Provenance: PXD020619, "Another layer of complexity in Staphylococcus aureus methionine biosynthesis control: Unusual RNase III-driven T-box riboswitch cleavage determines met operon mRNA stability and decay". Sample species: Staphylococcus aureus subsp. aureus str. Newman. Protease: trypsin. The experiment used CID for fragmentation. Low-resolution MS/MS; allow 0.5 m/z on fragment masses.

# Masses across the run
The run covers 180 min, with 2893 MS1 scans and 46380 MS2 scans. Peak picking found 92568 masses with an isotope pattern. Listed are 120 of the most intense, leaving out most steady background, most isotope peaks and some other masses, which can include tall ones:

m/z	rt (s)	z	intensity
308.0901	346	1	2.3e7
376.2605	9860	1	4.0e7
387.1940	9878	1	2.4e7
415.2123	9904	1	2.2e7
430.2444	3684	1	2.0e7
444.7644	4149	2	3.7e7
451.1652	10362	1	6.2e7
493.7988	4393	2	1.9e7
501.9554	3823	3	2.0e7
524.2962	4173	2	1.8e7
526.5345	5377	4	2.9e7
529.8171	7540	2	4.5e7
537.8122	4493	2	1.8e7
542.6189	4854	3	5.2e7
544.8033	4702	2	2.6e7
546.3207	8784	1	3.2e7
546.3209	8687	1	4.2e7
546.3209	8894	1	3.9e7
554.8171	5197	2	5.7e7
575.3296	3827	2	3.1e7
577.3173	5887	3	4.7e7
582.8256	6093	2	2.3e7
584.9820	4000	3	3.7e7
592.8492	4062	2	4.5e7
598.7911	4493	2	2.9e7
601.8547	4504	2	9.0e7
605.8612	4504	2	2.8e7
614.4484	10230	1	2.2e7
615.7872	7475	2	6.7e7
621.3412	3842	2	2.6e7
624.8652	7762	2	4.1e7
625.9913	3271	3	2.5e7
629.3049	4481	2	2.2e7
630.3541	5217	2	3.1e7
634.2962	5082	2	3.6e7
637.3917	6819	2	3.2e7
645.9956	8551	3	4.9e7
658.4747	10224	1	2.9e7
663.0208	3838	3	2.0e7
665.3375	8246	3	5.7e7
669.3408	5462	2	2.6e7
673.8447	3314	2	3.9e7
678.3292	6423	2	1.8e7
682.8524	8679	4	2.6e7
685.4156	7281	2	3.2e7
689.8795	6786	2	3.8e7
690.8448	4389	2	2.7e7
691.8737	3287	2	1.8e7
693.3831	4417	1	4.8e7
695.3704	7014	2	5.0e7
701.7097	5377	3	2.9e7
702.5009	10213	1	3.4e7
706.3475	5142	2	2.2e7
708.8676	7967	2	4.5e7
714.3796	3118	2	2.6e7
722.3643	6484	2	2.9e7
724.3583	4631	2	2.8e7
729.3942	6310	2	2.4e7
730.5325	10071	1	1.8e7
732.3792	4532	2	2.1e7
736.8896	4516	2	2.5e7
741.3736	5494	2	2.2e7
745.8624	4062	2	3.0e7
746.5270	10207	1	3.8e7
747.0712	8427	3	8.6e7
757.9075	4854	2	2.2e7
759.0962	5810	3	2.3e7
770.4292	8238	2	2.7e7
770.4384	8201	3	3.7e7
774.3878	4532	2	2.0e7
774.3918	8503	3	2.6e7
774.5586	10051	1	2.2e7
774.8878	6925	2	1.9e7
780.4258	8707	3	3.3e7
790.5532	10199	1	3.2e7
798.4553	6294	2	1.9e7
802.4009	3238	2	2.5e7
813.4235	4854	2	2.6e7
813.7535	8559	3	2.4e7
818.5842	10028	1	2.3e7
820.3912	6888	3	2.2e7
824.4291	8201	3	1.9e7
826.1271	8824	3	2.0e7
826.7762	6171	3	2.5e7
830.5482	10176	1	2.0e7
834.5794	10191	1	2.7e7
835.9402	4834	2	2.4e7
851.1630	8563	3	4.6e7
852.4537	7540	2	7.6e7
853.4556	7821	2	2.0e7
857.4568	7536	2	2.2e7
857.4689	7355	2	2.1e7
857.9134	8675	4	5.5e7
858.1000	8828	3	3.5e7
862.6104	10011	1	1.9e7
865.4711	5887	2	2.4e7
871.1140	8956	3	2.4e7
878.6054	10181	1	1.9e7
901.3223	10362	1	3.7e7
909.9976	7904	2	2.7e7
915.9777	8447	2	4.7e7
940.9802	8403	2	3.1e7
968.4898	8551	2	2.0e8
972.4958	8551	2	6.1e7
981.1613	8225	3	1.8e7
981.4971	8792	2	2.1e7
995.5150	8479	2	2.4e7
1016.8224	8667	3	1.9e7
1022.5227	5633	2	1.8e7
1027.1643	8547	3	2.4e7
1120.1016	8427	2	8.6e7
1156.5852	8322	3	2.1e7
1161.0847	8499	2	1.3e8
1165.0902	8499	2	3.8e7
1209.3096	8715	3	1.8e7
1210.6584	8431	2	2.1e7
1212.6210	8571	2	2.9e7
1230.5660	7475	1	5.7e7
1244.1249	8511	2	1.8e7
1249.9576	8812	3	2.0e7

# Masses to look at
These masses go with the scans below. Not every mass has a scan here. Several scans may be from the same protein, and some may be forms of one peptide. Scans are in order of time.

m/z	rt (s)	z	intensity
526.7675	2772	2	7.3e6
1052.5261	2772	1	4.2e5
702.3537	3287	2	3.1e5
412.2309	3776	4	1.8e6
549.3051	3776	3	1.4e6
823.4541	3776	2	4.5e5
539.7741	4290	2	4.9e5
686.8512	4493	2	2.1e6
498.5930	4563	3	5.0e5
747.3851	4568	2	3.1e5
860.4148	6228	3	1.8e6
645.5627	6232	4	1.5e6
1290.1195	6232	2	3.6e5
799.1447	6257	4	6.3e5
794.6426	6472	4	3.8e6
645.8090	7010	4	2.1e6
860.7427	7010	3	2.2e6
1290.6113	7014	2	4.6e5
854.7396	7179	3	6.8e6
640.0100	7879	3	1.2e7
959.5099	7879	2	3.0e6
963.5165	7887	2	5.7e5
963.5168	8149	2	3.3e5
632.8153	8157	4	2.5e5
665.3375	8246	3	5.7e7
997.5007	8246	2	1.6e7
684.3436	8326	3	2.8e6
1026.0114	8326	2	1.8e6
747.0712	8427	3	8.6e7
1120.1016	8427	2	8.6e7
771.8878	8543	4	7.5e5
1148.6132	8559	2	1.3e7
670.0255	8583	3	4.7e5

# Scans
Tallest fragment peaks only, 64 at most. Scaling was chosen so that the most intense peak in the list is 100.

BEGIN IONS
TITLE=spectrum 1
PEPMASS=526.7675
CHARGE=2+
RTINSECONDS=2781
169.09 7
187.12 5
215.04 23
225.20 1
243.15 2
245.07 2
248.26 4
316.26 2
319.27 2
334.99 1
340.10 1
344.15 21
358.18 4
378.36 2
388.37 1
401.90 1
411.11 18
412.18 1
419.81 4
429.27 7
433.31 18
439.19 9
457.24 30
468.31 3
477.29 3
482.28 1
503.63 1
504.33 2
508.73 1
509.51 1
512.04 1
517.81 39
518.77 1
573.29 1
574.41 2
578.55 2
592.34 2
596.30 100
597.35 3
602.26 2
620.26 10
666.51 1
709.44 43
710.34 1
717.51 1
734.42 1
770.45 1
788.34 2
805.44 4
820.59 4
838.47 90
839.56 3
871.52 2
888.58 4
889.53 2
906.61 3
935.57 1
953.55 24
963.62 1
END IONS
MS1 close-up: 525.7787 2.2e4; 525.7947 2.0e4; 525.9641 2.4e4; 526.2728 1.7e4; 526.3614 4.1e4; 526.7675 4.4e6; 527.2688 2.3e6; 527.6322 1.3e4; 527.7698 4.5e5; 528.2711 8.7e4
Interpretation: VDELYNATK
Estimated confidence: almost certain, 99%
Annotated peaks:
187.12: a2
215.04: b2
248.26: y2
316.26: a3
319.27: y3
344.15: b3
419.81: y7 2+
429.27: a4
433.31: y4
439.19: b4-H2O
457.24: b4
468.31: y8-H2O 2+
477.29: y8 2+
517.81: precursor-H2O 2+
596.30: y5
597.35: y5 iso1
620.26: b5
709.44: y6
710.34: y6 iso1
788.34: b7-NH3
805.44: b7
820.59: y7-H2O
838.47: y7
839.56: y7 iso1
888.58: b8-H2O
906.61: b8
953.55: y8

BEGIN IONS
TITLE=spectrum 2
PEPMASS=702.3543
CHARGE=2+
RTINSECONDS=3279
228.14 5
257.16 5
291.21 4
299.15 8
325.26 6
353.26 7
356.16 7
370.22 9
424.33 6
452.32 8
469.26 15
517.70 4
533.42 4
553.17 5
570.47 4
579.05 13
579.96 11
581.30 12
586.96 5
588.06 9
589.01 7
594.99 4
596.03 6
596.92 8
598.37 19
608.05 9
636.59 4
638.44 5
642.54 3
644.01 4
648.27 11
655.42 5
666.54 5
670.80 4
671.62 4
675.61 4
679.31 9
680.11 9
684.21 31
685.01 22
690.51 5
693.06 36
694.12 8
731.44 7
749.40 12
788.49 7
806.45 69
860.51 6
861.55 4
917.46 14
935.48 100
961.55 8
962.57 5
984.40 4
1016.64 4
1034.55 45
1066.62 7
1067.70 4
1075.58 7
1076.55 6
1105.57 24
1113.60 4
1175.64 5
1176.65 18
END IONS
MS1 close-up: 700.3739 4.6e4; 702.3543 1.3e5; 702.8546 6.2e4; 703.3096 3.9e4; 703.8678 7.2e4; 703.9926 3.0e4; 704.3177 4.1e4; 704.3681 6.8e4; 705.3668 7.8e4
Interpretation: no peptide assigned

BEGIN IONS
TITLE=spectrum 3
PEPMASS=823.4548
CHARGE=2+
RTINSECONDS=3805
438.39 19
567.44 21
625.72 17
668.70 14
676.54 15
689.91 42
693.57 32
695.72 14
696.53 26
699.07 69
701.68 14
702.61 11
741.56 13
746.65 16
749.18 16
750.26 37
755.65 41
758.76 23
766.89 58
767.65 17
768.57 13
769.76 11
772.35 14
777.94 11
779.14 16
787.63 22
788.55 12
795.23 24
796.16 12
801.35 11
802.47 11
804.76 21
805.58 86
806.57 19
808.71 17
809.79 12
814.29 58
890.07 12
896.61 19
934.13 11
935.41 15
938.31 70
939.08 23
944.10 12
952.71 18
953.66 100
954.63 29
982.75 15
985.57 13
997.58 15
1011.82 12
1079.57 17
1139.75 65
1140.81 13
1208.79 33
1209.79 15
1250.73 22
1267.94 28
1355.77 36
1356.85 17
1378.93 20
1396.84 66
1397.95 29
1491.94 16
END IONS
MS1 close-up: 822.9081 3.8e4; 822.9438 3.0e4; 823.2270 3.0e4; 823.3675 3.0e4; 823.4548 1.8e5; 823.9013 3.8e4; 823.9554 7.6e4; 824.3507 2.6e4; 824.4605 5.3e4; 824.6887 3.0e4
Interpretation: IK(+8)EQWGSLEEFK(+8)K(+8)
Estimated confidence: almost certain, 99%
Annotated peaks:
438.39: y3
567.44: y4
676.54: b5-NH3
693.57: b5
696.53: y5
699.07: y11 2+
746.65: b12 2+
766.89: y12 2+
814.29: precursor-H2O 2+
896.61: y7
953.66: y8
954.63: y8 iso1
1079.57: b9
1139.75: y9
1140.81: y9 iso1
1208.79: b10
1209.79: b10 iso1
1250.73: y10-NH3
1355.77: b11
1356.85: b11 iso1
1396.84: y11
1397.95: y11 iso1
1491.94: b12

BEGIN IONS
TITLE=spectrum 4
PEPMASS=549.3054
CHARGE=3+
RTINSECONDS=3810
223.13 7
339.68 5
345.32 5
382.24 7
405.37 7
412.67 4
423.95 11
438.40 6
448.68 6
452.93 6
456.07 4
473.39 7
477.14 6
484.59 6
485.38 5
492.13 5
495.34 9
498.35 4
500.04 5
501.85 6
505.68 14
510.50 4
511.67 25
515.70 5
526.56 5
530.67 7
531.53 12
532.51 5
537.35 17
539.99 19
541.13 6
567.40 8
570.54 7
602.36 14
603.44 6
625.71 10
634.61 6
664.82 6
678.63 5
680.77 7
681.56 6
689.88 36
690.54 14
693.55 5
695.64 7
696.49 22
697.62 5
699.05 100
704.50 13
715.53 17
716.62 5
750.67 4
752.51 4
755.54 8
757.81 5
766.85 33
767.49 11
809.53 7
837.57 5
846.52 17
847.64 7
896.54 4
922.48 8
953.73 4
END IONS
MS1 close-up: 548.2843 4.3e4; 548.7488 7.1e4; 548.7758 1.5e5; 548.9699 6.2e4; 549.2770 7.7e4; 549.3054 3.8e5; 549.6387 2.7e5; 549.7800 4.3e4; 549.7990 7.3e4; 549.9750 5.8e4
The same neutral mass as scan 3, in a different charge state and at about the same time. The peaks in common include scan 3's b5, y3, y4, y5, y7, y11 2+ and y12 2+.
Interpretation: IK(+8)EQWGSLEEFK(+8)K(+8)
Estimated confidence: almost certain, 99%
Annotated peaks:
405.37: y6 2+
438.40: y3
511.67: y12 3+
531.53: b9-H2O 2+
567.40: y4
570.54: y9 2+
634.61: y10 2+
689.88: y11-H2O 2+
693.55: b5
696.49: y5
697.62: y5 iso1
699.05: y11 2+
766.85: y12 2+
809.53: y6
837.57: b7
896.54: y7

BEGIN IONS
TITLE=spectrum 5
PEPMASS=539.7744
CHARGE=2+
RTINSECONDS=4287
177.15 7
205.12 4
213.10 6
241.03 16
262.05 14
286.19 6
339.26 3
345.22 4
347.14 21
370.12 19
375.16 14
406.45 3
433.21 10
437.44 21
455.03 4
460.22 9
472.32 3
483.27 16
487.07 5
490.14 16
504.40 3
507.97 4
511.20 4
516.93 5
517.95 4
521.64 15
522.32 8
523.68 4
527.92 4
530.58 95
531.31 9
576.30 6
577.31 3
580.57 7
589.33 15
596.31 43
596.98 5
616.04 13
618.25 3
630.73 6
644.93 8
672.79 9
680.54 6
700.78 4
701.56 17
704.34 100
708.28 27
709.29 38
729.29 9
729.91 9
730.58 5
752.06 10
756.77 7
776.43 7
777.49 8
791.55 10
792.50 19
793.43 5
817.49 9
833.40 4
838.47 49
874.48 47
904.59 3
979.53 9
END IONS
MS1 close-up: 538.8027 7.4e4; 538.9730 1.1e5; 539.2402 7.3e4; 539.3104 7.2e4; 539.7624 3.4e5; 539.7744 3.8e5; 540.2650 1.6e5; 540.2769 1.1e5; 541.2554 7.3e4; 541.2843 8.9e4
Interpretation: none found

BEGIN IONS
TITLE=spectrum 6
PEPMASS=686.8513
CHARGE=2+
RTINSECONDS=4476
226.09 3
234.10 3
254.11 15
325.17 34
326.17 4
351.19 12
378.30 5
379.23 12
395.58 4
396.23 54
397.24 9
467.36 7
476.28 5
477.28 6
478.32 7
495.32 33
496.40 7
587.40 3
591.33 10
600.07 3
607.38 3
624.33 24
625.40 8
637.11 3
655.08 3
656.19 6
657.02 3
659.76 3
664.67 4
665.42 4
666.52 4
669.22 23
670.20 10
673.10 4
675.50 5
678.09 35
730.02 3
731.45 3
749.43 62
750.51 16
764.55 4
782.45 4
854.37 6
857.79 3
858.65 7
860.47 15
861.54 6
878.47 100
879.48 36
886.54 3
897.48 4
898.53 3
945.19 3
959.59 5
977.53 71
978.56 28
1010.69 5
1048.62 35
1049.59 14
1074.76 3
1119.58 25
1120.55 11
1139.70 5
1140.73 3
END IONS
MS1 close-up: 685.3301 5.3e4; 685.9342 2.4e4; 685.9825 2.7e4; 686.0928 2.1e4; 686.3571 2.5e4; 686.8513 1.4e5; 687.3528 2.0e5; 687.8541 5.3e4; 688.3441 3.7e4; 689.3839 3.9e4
Interpretation: (+26)-LNAAVEGTDLESK
Estimated confidence: more likely than not, 75%
Annotated peaks:
226.09: a2
234.10: y2
254.11: b2
325.17: b3
378.30: b4-H2O
379.23: b4-NH3
396.23: b4
397.24: b4 iso1
467.36: a5
476.28: y4
477.28: b5-H2O
478.32: b5-NH3
495.32: b5
496.40: b5 iso1
591.33: y5
607.38: b6-NH3
624.33: b6
625.40: b6 iso1
678.09: precursor-H2O 2+
731.45: y7-H2O
749.43: y7
750.51: y7 iso1
764.55: b8-H2O
782.45: b8
860.47: y8-H2O
861.54: y8-H2O iso1
878.47: y8
879.48: y8 iso1
897.48: b9
977.53: y9
978.56: y9 iso1
1010.69: b10
1048.62: y10
1049.59: y10 iso1
1119.58: y11
1120.55: y11 iso1
1139.70: b11
1140.73: b11 iso1

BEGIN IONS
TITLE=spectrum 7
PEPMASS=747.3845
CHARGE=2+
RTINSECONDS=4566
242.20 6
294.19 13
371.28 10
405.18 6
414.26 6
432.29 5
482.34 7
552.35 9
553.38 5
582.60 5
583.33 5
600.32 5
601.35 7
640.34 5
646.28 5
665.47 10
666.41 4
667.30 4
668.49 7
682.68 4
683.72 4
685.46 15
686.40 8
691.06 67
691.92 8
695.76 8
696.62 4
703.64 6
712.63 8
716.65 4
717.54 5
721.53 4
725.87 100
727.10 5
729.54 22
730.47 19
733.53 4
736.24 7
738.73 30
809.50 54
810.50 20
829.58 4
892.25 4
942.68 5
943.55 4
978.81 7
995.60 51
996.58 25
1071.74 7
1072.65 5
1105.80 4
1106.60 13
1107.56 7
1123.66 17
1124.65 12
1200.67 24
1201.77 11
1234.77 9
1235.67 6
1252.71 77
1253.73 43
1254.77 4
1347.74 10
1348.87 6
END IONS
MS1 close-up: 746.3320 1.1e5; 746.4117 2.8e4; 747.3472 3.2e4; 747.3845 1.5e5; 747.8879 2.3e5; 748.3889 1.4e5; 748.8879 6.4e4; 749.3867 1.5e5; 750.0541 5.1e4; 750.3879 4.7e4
Interpretation: IKEQWGSLEEFK
Estimated confidence: almost certain, 99%
Annotated peaks:
242.20: b2
294.19: y2
371.28: b3
482.34: b4-NH3
552.35: y4
665.47: y5
666.41: y5 iso1
668.49: b5-NH3
685.46: b5
686.40: b5 iso1
691.06: y11 2+
738.73: precursor-H2O 2+
809.50: y7
810.50: y7 iso1
829.58: b7
942.68: b8
943.55: b8 iso1
995.60: y8
996.58: y8 iso1
1071.74: b9
1072.65: b9 iso1
1106.60: y9-NH3
1107.56: y9-NH3 iso1
1123.66: y9
1124.65: y9 iso1
1200.67: b10
1201.77: b10 iso1
1252.71: y10
1253.73: y10 iso1
1347.74: b11
1348.87: b11 iso1

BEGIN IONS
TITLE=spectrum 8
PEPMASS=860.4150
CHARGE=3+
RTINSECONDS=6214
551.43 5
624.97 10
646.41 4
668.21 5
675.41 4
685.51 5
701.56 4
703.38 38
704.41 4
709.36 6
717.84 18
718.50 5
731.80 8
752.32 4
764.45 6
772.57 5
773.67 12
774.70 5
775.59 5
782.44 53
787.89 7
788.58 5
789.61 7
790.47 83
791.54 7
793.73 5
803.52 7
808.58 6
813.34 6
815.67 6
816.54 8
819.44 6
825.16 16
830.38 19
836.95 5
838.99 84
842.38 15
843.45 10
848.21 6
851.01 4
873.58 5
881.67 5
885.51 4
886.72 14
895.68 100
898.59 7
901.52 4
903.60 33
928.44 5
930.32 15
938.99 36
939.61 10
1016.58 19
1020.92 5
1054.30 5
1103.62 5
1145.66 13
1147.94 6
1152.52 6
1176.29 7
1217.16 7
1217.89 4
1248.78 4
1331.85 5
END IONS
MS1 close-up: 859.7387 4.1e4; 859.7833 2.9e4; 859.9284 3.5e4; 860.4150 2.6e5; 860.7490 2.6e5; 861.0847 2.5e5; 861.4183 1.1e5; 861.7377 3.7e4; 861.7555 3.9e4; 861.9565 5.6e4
Interpretation: NNGGGHLNHSLFWELLSPNSEEK
Estimated confidence: almost certain, 99%
Annotated peaks:
551.43: b11 2+
624.97: b12 2+
703.38: y6
704.41: y6 iso1
717.84: b13 2+
764.45: b8
773.67: b14-H2O 2+
782.44: b14 2+
790.47: y7
791.54: y7 iso1
830.38: b15-H2O 2+ or b15-NH3 2+
838.99: b15 2+
885.51: y8-H2O
886.72: b16-H2O 2+
895.68: b16 2+
901.52: b9
903.60: y8
930.32: b17-H2O 2+
938.99: b17 2+
1016.58: y9
1145.66: y10
1176.29: y21 2+
1217.16: b22 2+
1248.78: b12
1331.85: y11

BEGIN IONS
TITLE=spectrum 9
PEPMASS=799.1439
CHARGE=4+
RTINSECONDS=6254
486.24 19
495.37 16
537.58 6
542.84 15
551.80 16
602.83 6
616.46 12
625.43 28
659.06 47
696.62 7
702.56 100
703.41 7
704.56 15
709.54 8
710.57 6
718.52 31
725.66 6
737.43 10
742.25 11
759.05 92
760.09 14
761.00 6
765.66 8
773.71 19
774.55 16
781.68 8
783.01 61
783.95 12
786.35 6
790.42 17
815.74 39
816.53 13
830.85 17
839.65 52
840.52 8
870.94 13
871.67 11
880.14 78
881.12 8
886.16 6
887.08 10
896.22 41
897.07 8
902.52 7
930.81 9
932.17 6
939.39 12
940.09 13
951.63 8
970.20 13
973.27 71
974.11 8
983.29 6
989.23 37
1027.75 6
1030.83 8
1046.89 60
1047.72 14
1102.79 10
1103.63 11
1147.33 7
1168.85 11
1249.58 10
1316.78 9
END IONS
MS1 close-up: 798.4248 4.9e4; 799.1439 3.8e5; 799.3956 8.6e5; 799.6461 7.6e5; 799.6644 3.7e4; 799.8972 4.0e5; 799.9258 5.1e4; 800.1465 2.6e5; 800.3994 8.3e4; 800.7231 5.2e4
Against scan 8, the neutral mass is about 614.32 Da heavier. The peaks in common include that scan's b11 2+, b12 2+ and b17 2+.
Interpretation: NN(deam)GGGHLNHSLFWELLSPNSEEKGTVVEK
Estimated confidence: more likely than not, 75%
Other possibilities: NNGGGHLN(deam)HSLFWELLSPNSEEKGTVVEK, less likely, 15%; N(deam)NGGGHLNHSLFWELLSPNSEEKGTVVEK, less likely, 5%
Annotated peaks for the first candidate:
495.37: b10 2+
551.80: b11 2+
625.43: b12 2+
659.06: y12 2+ or b18 3+
702.56: y13 2+
718.52: b13 2+
759.05: y14 2+
783.01: b14 2+
815.74: y15 2+
839.65: b15 2+
880.14: y16 2+
887.08: b16-H2O 2+
896.22: b16 2+
902.52: b9
939.39: b17 2+
970.20: y26 3+
973.27: y17 2+
989.23: b10 or y27 3+
1046.89: y18 2+
1249.58: b12
1316.78: y12

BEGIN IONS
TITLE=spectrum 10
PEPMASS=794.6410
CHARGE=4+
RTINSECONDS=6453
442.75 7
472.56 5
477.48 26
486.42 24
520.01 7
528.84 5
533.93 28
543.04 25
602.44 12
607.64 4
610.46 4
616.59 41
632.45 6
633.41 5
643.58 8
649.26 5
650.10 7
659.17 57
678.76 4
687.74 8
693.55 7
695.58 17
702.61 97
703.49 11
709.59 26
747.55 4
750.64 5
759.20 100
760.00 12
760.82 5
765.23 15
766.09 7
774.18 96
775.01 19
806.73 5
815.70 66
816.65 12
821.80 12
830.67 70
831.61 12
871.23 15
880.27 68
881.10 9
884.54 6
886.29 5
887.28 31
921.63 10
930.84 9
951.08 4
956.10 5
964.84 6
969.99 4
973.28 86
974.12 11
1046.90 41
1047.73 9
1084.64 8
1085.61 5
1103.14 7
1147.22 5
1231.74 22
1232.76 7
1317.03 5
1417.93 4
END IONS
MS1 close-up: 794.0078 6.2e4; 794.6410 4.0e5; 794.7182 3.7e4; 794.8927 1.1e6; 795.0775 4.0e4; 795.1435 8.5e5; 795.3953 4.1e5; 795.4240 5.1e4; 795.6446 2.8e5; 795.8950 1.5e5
Interpretation: N(-nh3)NGGGHLNHSLFWELLSPNSEEKGTVVEK
Estimated confidence: less likely, 25%
Other possibilities: NN(-nh3)GGGHLNHSLFWELLSPNSEEKGTVVEK, less likely, 25%; NNGGGHLN(-nh3)HSLFWELLSPNSEEKGTVVEK, less likely, 20%
Annotated peaks for the first candidate:
442.75: b9 2+
486.42: b10 2+
520.01: b6
543.04: b11 2+
610.46: y11 2+
616.59: b12 2+
632.45: y6
659.17: y12 2+
702.61: y13 2+
709.59: b13 2+
759.20: y14 2+
774.18: b14 2+
815.70: y15 2+
821.80: b15-H2O 2+ or b15-NH3 2+
830.67: b15 2+
880.27: y16 2+
884.54: b9
887.28: b16 2+
921.63: b17-H2O 2+
930.84: b17 2+
973.28: y17 2+
1046.90: y18 2+
1084.64: b11
1085.61: b11 iso1
1103.14: y19 2+
1231.74: b12
1232.76: b12 iso1

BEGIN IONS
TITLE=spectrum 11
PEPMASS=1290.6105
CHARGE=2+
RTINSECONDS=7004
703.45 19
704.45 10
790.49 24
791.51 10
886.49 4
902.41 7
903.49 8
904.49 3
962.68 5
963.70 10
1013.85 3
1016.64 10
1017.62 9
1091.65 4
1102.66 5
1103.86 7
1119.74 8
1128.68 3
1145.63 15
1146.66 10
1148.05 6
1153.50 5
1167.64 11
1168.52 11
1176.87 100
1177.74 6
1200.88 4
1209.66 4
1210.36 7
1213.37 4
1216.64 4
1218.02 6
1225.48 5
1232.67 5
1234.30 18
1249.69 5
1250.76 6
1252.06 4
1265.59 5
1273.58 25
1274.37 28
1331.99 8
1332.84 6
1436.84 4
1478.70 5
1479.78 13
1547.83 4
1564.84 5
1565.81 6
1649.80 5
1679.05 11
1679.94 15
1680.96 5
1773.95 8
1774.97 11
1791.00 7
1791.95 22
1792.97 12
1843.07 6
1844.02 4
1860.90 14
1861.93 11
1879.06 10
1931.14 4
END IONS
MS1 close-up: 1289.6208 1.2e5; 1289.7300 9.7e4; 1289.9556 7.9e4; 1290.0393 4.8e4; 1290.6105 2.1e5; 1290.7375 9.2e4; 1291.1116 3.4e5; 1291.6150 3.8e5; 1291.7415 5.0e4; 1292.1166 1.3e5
Relative to scan 8, the neutral mass is about 0.98 Da heavier. Shared peaks include scan 8's y6, y7, y8, y9 and y10.
Interpretation: NNGGGHLN(deam)HSLFWELLSPNSEEK
Estimated confidence: highly likely, 90%
Annotated peaks:
703.45: y6
704.45: y6 iso1
790.49: y7
791.51: y7 iso1
886.49: y8-NH3
902.41: b9
903.49: y8
904.49: y8 iso1
1016.64: y9
1017.62: y9 iso1
1102.66: b11
1119.74: y19 2+
1128.68: y10-NH3
1145.63: y10
1146.66: y10 iso1
1167.64: y21-H2O 2+
1176.87: y21 2+
1232.67: b12-NH3
1249.69: b12
1478.70: y12
1547.83: b14-NH3
1564.84: b14
1649.80: a15
1679.05: y14
1773.95: b16-NH3
1791.00: b16
1860.90: b17-NH3
1861.93: b17-NH3 iso1
1931.14: y16

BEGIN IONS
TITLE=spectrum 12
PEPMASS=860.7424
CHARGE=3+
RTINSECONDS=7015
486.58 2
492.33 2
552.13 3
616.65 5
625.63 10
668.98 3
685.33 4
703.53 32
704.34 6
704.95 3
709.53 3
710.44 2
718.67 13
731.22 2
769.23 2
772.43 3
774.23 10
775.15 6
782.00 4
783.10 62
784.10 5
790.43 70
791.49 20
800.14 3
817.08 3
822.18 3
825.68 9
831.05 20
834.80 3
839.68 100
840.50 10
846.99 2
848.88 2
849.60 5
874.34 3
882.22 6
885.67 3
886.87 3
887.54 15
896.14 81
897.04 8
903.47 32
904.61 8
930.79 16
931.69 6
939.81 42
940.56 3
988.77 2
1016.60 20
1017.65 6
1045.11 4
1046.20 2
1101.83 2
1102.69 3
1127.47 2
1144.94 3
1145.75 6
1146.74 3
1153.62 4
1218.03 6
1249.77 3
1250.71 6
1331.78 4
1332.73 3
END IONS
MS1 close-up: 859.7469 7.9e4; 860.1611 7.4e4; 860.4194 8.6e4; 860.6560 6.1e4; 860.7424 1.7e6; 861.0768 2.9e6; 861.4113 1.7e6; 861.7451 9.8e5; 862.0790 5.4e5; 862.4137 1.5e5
Interpretation: NN(deam)GGGHLNHSLFWELLSPNSEEK
Estimated confidence: about even, 45%
Other possibilities: N(deam)NGGGHLNHSLFWELLSPNSEEK, less likely, 10%; NNGGGHLN(deam)HSLFWELLSPNSEEK, less likely, 5%
Annotated peaks for the first candidate:
492.33: y4
625.63: b12 2+
685.33: y6-H2O
703.53: y6
704.34: y6 iso1
718.67: b13 2+
772.43: y7-H2O
774.23: b14-H2O 2+ or b14-NH3 2+
783.10: b14 2+
790.43: y7
791.49: y7 iso1
839.68: b15 2+
896.14: b16 2+
903.47: y8
904.61: y8 iso1
930.79: b17-H2O 2+
939.81: b17 2+
1016.60: y9
1017.65: y9 iso1
1045.11: b19 2+
1102.69: b11
1145.75: y10
1146.74: y10 iso1
1249.77: b12
1331.78: y11
1332.73: y11 iso1

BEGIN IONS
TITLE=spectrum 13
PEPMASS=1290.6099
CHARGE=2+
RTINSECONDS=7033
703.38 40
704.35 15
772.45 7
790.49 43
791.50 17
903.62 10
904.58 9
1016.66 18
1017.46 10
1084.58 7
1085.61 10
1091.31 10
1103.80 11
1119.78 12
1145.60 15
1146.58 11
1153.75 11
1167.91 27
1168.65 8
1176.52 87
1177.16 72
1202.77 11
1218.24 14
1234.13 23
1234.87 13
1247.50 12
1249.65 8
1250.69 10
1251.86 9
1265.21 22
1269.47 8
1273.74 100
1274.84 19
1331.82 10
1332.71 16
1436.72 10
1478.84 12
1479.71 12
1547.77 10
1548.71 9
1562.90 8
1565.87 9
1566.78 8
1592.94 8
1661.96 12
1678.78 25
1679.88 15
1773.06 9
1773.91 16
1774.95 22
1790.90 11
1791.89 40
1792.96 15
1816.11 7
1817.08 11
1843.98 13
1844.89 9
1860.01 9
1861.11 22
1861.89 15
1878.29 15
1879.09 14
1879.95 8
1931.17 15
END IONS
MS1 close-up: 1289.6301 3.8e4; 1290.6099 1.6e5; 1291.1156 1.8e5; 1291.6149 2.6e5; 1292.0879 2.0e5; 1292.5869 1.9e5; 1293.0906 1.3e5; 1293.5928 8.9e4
Same precursor as scan 11 and at about the same time. Shared peaks include that scan's y8, y9, y10, y12, y14, y16, y19 2+ and y21 2+.
Interpretation: NNGGGHLN(deam)HSLFWELLSPNSEEK
Estimated confidence: more likely than not, 75%
Other possibilities: NN(deam)GGGHLNHSLFWELLSPNSEEK, less likely, 5%
Annotated peaks for the first candidate:
703.38: y6
704.35: y6 iso1
772.45: y7-H2O
790.49: y7
791.50: y7 iso1
903.62: y8
1016.66: y9
1084.58: b11-H2O
1085.61: b11-NH3
1091.31: y18 2+
1119.78: y19 2+
1145.60: y10
1146.58: y10 iso1
1176.52: y21 2+
1249.65: b12
1331.82: y11
1478.84: y12
1479.71: y12 iso1
1547.77: b14-NH3
1548.71: b14-NH3 iso1
1661.96: y14-NH3
1678.78: y14
1679.88: y14 iso1
1773.06: b16-H2O
1773.91: b16-NH3
1774.95: b16-NH3 iso1
1790.90: b16
1816.11: y15
1860.01: b17-H2O
1861.11: b17-NH3
1931.17: y16

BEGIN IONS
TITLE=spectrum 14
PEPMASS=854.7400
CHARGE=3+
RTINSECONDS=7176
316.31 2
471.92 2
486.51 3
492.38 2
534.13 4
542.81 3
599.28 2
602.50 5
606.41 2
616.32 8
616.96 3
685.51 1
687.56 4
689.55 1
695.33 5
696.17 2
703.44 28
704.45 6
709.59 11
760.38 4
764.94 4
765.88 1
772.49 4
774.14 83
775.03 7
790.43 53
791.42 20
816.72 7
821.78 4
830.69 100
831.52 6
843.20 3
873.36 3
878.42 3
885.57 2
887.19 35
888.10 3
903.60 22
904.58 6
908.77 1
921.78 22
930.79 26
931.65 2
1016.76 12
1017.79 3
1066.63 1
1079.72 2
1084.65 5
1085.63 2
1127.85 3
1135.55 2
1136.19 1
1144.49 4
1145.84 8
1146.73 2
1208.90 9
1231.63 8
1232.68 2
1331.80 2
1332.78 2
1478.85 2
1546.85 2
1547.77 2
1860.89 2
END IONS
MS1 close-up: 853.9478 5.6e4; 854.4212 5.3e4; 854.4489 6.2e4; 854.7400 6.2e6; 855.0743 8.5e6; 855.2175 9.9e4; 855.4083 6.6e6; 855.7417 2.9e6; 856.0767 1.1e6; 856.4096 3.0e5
Interpretation: N(-nh3)NGGGHLNHSLFWELLSPNSEEK
Estimated confidence: less likely, 30%
Other possibilities: NNGGGHLN(-nh3)HSLFWELLSPNSEEK, less likely, 20%; NN(-nh3)GGGHLNHSLFWELLSPNSEEK, less likely, 20%
Annotated peaks for the first candidate:
486.51: b10 2+
492.38: y4
542.81: b11 2+
703.44: y6
704.45: y6 iso1
709.59: b13 2+
764.94: b14-H2O 2+
772.49: y7-H2O
774.14: b14 2+
790.43: y7
791.42: y7 iso1
830.69: b15 2+
887.19: b16 2+
903.60: y8
904.58: y8 iso1
921.78: b17-H2O 2+
930.79: b17 2+
1016.76: y9
1017.79: y9 iso1
1084.65: b11
1085.63: b11 iso1
1144.49: b21 2+
1145.84: y10
1146.73: y10 iso1
1208.90: b22 2+
1231.63: b12
1232.68: b12 iso1
1331.80: y11
1332.78: y11 iso1
1478.85: y12
1546.85: b14
1547.77: b14 iso1

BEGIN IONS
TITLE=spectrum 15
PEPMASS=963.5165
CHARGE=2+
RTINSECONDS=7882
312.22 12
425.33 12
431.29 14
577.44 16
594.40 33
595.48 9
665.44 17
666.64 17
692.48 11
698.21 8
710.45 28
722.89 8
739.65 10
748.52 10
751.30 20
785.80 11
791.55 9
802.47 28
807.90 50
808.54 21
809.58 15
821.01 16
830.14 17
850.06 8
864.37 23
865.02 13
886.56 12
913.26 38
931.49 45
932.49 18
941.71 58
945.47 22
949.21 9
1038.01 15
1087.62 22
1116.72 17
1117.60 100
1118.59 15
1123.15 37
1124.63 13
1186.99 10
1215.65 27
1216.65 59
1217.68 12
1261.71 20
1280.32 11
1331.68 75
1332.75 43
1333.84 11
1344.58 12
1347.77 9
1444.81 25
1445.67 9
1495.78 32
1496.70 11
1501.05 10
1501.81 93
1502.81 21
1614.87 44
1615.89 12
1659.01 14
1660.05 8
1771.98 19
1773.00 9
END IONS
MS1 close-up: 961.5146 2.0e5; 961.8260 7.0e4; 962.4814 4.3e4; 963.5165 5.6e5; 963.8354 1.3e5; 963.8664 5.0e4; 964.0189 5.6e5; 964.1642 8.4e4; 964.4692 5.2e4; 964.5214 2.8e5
Interpretation: TPILGLDVWEHAYYLK(+8)
Estimated confidence: almost certain, 99%
Annotated peaks:
312.22: b3
425.33: b4
431.29: y3
577.44: b6-H2O
594.40: y4
665.44: y5
692.48: b7-H2O
710.45: b7
722.89: y11 2+
748.52: b13 2+
791.55: b8-H2O
802.47: y6
807.90: y13 2+
830.14: b14 2+
886.56: b15 2+
913.26: y15 2+
931.49: y7
932.49: y7 iso1
1117.60: y8
1118.59: y8 iso1
1124.63: b10
1216.65: y9
1217.68: y9 iso1
1261.71: b11
1331.68: y10
1444.81: y11
1445.67: y11 iso1
1495.78: b13
1496.70: b13 iso1
1501.81: y12
1502.81: y12 iso1
1614.87: y13
1615.89: y13 iso1
1659.01: b14
1660.05: b14 iso1
1771.98: b15
1773.00: b15 iso1

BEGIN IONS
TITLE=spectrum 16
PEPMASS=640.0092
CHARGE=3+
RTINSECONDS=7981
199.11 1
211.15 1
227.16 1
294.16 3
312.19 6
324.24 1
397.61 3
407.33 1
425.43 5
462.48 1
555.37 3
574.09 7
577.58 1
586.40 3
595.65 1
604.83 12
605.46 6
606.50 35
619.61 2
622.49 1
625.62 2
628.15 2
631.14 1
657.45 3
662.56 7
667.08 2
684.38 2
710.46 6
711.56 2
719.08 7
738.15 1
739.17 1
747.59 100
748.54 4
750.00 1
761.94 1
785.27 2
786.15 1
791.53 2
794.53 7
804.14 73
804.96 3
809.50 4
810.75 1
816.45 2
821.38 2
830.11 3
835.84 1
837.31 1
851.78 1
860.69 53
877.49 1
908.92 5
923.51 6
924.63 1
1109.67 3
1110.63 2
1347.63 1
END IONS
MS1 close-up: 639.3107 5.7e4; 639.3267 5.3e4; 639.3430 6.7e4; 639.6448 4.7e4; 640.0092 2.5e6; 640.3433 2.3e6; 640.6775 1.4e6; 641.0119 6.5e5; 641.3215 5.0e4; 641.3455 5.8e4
Relative to scan 15, this peptide measures about 8.01 Da lighter. Shared peaks include that scan's b3, b4, b7 and b14 2+. Moved by the same mass: that scan's y4 to 586.40, y5 to 657.45, y6 to 794.53, y7 to 923.51, y8 to 1109.67.
Interpretation: TPILGLDVWEHAYYLK
Estimated confidence: almost certain, 99%
Annotated peaks:
312.19: b3
425.43: b4
555.37: y8 2+
574.09: y14 3+
586.40: y4
604.83: y9 2+
606.50: y15 3+
657.45: y5
662.56: y10 2+
710.46: b7
711.56: b7 iso1
719.08: y11 2+
747.59: y12 2+
794.53: y6
804.14: y13 2+
809.50: b8
830.11: b14 2+
860.69: y14 2+
908.92: y15 2+
923.51: y7
924.63: y7 iso1
1109.67: y8
1110.63: y8 iso1

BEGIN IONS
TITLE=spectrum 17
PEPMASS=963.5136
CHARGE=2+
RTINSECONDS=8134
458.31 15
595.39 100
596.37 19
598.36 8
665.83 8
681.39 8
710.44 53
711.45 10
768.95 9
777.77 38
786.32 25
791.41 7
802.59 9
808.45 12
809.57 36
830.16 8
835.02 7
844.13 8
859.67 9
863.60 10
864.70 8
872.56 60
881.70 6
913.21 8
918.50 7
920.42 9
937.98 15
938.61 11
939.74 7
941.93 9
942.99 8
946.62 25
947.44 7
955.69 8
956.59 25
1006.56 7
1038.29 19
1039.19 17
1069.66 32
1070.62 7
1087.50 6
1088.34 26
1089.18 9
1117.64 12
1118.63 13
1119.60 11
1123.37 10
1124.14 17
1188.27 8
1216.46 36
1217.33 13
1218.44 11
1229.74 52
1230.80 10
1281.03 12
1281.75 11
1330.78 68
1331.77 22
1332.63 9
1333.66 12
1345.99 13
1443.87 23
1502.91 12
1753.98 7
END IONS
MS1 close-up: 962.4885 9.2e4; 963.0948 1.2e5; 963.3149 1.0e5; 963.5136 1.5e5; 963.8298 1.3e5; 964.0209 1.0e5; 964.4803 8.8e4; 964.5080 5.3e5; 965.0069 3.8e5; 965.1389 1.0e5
Same precursor as scan 15, but 4 min later. Shared peaks include that scan's b7, b14 2+, y6, y8, y9 and y15 2+.
Interpretation: TPILGLDVWEHAYYLK(+8)
Estimated confidence: almost certain, 99%
Annotated peaks:
595.39: b6
596.37: b6 iso1
710.44: b7
711.45: b7 iso1
791.41: b8-H2O
802.59: y6
809.57: b8
830.16: b14 2+
913.21: y15 2+
1117.64: y8
1216.46: y9
1217.33: y9 iso1
1753.98: b15-H2O

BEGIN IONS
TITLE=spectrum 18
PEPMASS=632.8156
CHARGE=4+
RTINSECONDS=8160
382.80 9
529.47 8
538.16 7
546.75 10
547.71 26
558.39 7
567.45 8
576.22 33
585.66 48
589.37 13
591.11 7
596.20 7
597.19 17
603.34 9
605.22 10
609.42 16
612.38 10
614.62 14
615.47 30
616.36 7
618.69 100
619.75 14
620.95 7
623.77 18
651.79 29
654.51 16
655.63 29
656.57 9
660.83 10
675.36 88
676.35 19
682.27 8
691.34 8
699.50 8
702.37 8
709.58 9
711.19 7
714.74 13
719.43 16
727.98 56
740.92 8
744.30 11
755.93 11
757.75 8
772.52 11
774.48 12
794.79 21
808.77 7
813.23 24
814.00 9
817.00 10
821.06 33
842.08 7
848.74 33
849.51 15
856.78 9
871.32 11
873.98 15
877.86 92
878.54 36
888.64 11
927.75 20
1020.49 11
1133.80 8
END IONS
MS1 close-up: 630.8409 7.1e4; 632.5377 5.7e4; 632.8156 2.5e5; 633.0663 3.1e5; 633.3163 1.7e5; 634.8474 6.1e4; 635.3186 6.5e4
Interpretation: YQN(deam)KRPDYIGAFWNVVNWEK
Estimated confidence: more likely than not, 65%
Other possibilities: YQ(deam)NKRPDYIGAFWNVVNWEK, less likely, 30%
Annotated peaks for the first candidate:
558.39: y4-H2O
576.22: y4
585.66: b14 3+
618.69: b10 2+ or b15 3+
654.51: b11 2+
675.36: y5
676.35: y5 iso1
691.34: b5
727.98: b12 2+
774.48: y6
821.06: b13 2+
871.32: y14 2+ or y7-NH3
877.86: b14 2+
888.64: y7
927.75: b15 2+

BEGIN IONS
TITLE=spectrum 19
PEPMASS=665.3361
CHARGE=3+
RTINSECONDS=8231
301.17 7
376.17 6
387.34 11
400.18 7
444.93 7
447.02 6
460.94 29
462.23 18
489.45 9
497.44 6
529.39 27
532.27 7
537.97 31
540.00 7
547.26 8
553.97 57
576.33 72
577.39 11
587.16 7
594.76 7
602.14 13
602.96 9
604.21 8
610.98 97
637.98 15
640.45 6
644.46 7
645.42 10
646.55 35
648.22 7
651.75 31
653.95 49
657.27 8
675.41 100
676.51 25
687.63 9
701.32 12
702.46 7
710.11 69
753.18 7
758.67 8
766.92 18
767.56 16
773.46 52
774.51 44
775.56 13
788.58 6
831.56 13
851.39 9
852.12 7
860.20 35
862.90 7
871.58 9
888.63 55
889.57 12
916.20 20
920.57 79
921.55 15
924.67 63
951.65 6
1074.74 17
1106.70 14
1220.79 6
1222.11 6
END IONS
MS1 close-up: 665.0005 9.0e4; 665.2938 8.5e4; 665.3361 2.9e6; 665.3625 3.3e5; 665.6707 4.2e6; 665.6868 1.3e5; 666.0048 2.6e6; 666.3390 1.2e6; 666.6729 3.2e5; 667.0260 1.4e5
Interpretation: RPDYIGAFWNVVNWEK
Estimated confidence: almost certain, 99%
Annotated peaks:
387.34: b7 2+
444.93: y7 2+
460.94: b8 2+
462.23: y3
532.27: b4
537.97: y8 2+
553.97: b9 2+
576.33: y4
577.39: y4 iso1
610.98: b10 2+
637.98: y10-H2O 2+
645.42: b5
675.41: y5
676.51: y5 iso1
702.46: b6
710.11: b12 2+
766.92: b13 2+
773.46: b7
774.51: y6
775.56: y6 iso1
860.20: b14 2+
888.63: y7
889.57: y7 iso1
920.57: b8
921.55: b8 iso1
924.67: b15 2+
1074.74: y8
1106.70: b9
1220.79: b10

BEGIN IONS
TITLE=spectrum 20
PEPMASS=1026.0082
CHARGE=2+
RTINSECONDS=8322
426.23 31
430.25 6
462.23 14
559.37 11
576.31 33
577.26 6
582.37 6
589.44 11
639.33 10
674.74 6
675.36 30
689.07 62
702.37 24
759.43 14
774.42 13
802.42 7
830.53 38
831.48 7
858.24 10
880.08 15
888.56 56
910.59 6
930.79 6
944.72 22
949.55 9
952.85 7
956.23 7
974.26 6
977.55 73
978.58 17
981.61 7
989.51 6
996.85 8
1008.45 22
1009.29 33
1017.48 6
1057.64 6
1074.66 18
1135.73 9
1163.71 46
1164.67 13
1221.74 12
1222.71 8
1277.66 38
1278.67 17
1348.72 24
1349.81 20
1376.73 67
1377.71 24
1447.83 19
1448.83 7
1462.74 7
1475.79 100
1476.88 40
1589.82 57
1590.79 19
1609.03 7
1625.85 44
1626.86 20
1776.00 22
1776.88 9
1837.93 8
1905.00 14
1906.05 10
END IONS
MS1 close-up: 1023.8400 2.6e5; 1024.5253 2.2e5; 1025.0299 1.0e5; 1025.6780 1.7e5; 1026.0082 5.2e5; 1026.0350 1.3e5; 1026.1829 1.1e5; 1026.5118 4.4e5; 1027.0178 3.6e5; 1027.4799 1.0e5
Interpretation: RPDYINAFWNVVNWEK
Estimated confidence: almost certain, 99%
Annotated peaks:
462.23: y3
559.37: y4-NH3
576.31: y4
577.26: y4 iso1
582.37: b9 2+
639.33: b10 2+
675.36: y5
689.07: b11 2+
759.43: b6
774.42: y6
802.42: a7
830.53: b7
831.48: b7 iso1
888.56: y7
949.55: a8
977.55: b8
978.58: b8 iso1
1057.64: y8-NH3
1074.66: y8
1163.71: b9
1164.67: b9 iso1
1221.74: y9
1222.71: y9 iso1
1277.66: b10
1278.67: b10 iso1
1348.72: a11
1376.73: b11
1377.71: b11 iso1
1447.83: a12
1475.79: b12
1476.88: b12 iso1
1589.82: b13
1590.79: b13 iso1
1776.00: b14
1776.88: b14 iso1
1905.00: b15
1906.05: b15 iso1

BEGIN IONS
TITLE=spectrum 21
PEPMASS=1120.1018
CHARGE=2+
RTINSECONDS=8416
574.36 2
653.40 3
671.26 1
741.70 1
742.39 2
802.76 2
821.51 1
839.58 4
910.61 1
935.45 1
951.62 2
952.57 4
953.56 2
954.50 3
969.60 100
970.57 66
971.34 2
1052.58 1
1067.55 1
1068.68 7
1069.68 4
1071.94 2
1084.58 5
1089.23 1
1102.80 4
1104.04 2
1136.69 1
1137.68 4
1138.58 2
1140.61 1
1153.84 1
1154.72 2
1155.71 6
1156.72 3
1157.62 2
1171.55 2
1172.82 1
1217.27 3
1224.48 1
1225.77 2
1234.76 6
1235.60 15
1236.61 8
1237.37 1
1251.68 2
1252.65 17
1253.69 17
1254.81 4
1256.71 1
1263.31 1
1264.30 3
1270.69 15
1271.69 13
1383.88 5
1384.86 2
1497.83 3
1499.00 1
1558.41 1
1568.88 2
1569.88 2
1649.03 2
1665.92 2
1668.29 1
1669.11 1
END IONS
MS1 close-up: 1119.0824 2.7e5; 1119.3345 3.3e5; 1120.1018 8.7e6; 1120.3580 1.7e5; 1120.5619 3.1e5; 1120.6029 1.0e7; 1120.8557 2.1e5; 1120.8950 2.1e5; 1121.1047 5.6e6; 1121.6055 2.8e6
Interpretation: SIEEIVANLDSVPANIQTAVR
Estimated confidence: highly likely, 90%
Annotated peaks:
574.36: y5
653.40: b6-H2O
742.39: b7
839.58: b8-NH3
969.60: y9 or b9
1068.68: y10
1069.68: y10 iso1
1084.58: b10
1137.68: y11-H2O
1155.71: y11
1156.72: y11 iso1
1252.65: b12-H2O
1253.69: b12-NH3 or y12-NH3
1270.69: y12 or b12
1383.88: y13
1384.86: y13 iso1
1497.83: y14
1499.00: y14 iso1
1568.88: y15
1569.88: y15 iso1
1665.92: b16

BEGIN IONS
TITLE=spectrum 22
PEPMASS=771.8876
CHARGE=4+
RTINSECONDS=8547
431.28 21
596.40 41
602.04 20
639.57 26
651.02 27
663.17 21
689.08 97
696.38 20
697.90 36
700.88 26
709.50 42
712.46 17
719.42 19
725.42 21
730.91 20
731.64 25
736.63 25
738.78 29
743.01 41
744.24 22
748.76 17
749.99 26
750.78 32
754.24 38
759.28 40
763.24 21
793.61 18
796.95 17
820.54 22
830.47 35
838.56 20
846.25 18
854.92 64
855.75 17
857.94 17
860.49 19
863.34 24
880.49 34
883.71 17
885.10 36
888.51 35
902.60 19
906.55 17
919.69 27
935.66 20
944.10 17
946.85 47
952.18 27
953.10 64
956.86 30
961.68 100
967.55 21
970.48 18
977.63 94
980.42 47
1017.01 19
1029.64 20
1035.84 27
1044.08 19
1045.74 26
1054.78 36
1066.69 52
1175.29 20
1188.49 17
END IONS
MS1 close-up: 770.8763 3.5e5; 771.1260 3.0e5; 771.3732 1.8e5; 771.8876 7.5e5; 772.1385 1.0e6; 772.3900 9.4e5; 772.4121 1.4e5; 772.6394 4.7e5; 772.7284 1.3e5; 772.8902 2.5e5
Relative to scan 20, the neutral mass is about 1033.52 Da heavier. Shared peaks include that scan's b6, b7, b8, b10 2+ and b11 2+.
Interpretation: RPDYINAFWNVVNWEKVN(deam)ELYNATK
Estimated confidence: highly likely, 85%
Annotated peaks:
596.40: y5
639.57: b10 2+
689.08: b11 2+
709.50: y6
738.78: b12 2+
748.76: y12 2+
749.99: b18 3+
759.28: b6
820.54: y7-H2O
830.47: b7
838.56: y7
854.92: y14 2+
885.10: b21 3+
888.51: b14 2+
946.85: b23 3+
953.10: b15 2+
961.68: y16 2+
977.63: b8
980.42: b24 3+
1017.01: b16 2+
1054.78: y17 2+
1066.69: b17 2+
1188.49: b19 2+

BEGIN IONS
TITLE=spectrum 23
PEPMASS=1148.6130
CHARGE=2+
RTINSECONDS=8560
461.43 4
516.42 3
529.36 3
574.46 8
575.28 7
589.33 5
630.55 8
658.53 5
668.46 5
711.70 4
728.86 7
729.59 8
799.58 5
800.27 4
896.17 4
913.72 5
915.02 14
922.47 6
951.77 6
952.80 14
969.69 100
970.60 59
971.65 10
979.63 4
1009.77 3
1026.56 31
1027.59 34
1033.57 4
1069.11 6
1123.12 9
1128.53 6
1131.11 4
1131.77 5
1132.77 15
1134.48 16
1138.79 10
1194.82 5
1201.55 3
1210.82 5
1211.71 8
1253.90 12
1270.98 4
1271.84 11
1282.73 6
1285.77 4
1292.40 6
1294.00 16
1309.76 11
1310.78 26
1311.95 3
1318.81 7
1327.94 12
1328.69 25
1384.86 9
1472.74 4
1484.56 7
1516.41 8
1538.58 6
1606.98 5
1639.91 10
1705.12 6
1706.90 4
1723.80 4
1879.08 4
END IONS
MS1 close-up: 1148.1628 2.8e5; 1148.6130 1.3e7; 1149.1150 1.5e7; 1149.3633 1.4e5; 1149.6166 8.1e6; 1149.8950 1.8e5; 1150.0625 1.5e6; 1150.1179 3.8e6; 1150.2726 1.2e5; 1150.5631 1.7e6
Interpretation: (cam)-SIEEIVANLDSVPANIQTAVR
Estimated confidence: less likely, 35%
Annotated peaks:
516.42: b4
574.46: y5
799.58: b7
913.72: b8
951.77: y9-H2O
952.80: y9-NH3
969.69: y9
970.60: y9 iso1
1009.77: b9-NH3
1026.56: b9
1138.79: y11-NH3
1210.82: b11-H2O
1211.71: b11-NH3
1253.90: y12-NH3
1270.98: y12
1309.76: b12-H2O
1310.78: b12-NH3
1311.95: b12-NH3 iso1
1327.94: b12
1705.12: b16-H2O

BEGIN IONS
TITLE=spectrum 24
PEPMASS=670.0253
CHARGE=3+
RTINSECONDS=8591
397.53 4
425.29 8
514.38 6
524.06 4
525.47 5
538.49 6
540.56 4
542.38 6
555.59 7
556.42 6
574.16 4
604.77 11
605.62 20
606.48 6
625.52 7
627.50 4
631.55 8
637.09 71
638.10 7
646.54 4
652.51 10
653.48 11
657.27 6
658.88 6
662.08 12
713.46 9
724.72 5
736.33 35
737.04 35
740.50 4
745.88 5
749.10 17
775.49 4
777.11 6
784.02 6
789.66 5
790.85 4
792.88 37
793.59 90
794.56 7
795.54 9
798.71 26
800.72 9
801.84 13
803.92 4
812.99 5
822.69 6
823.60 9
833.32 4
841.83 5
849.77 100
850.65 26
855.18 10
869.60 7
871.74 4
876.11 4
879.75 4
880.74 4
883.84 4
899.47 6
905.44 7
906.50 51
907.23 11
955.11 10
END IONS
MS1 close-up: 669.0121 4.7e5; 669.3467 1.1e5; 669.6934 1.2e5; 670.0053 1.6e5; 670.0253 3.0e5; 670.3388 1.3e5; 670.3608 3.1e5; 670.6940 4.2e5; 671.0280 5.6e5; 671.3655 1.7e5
Interpretation: TPILLFDVWEHAYYLK
Estimated confidence: almost certain, 99%
Annotated peaks:
425.29: b4
538.49: b5
604.77: y9 2+
653.48: y10-H2O 2+
657.27: y5
736.33: y11 2+
792.88: y12 2+
793.59: b13 2+
899.47: b8

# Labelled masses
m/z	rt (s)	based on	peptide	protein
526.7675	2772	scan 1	VDELYNATK	sodA
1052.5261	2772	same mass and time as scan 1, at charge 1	VDELYNATK	sodA
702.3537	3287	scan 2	unassigned	-
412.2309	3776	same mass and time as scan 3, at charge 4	IK(+8)EQWGSLEEFK(+8)K(+8)	sodA
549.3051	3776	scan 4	IK(+8)EQWGSLEEFK(+8)K(+8)	sodA
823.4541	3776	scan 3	IK(+8)EQWGSLEEFK(+8)K(+8)	sodA
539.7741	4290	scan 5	unassigned	-
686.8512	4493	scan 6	(+26)-LNAAVEGTDLESK (uncertain)	sodA, if the peptide is right
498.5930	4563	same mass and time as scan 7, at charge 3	IKEQWGSLEEFK	sodA
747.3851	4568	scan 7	IKEQWGSLEEFK	sodA
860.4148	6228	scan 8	NNGGGHLNHSLFWELLSPNSEEK	sodA
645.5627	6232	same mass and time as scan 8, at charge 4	NNGGGHLNHSLFWELLSPNSEEK	sodA
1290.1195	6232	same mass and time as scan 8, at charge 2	NNGGGHLNHSLFWELLSPNSEEK	sodA
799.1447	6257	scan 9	NN(deam)GGGHLNHSLFWELLSPNSEEKGTVVEK (site uncertain)	sodA
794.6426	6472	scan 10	N(-nh3)NGGGHLNHSLFWELLSPNSEEKGTVVEK (only a guess)	sodA, if the peptide is right
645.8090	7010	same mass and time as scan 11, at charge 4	NNGGGHLN(deam)HSLFWELLSPNSEEK	sodA
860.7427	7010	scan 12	NN(deam)GGGHLNHSLFWELLSPNSEEK (only a guess)	sodA, if the peptide is right
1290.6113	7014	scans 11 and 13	NNGGGHLN(deam)HSLFWELLSPNSEEK	sodA
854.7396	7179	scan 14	N(-nh3)NGGGHLNHSLFWELLSPNSEEK (only a guess)	sodA, if the peptide is right
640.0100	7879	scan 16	TPILGLDVWEHAYYLK	sodA
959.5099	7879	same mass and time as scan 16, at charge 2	TPILGLDVWEHAYYLK	sodA
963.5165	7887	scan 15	TPILGLDVWEHAYYLK(+8)	sodA
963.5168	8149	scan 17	TPILGLDVWEHAYYLK(+8)	sodA
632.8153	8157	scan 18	YQN(deam)KRPDYIGAFWNVVNWEK (site uncertain)	sodA
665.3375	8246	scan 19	RPDYIGAFWNVVNWEK	sodA
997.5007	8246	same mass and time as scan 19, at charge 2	RPDYIGAFWNVVNWEK	sodA
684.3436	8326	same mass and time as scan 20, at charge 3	RPDYINAFWNVVNWEK	a variant or close relative of sodA
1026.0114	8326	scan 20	RPDYINAFWNVVNWEK	a variant or close relative of sodA
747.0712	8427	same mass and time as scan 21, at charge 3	SIEEIVANLDSVPANIQTAVR	sodA
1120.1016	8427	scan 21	SIEEIVANLDSVPANIQTAVR	sodA
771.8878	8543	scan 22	RPDYINAFWNVVNWEKVN(deam)ELYNATK	a variant or close relative of sodA
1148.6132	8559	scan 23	(cam)-SIEEIVANLDSVPANIQTAVR (only a guess)	sodA, if the peptide is right
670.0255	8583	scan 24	TPILLFDVWEHAYYLK	a variant or close relative of sodA

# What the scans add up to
- Scans 1, 3, 4, 7, 8, 9, 11, 15, 16, 17, 18, 19, 20, 21, 22 and 24: 12 peptides of Superoxide dismutase [Mn/Fe] 1 (sodA, P0A0J1) or of its close relatives. Scans 6, 10, 12, 13, 14 and 23 may belong here too.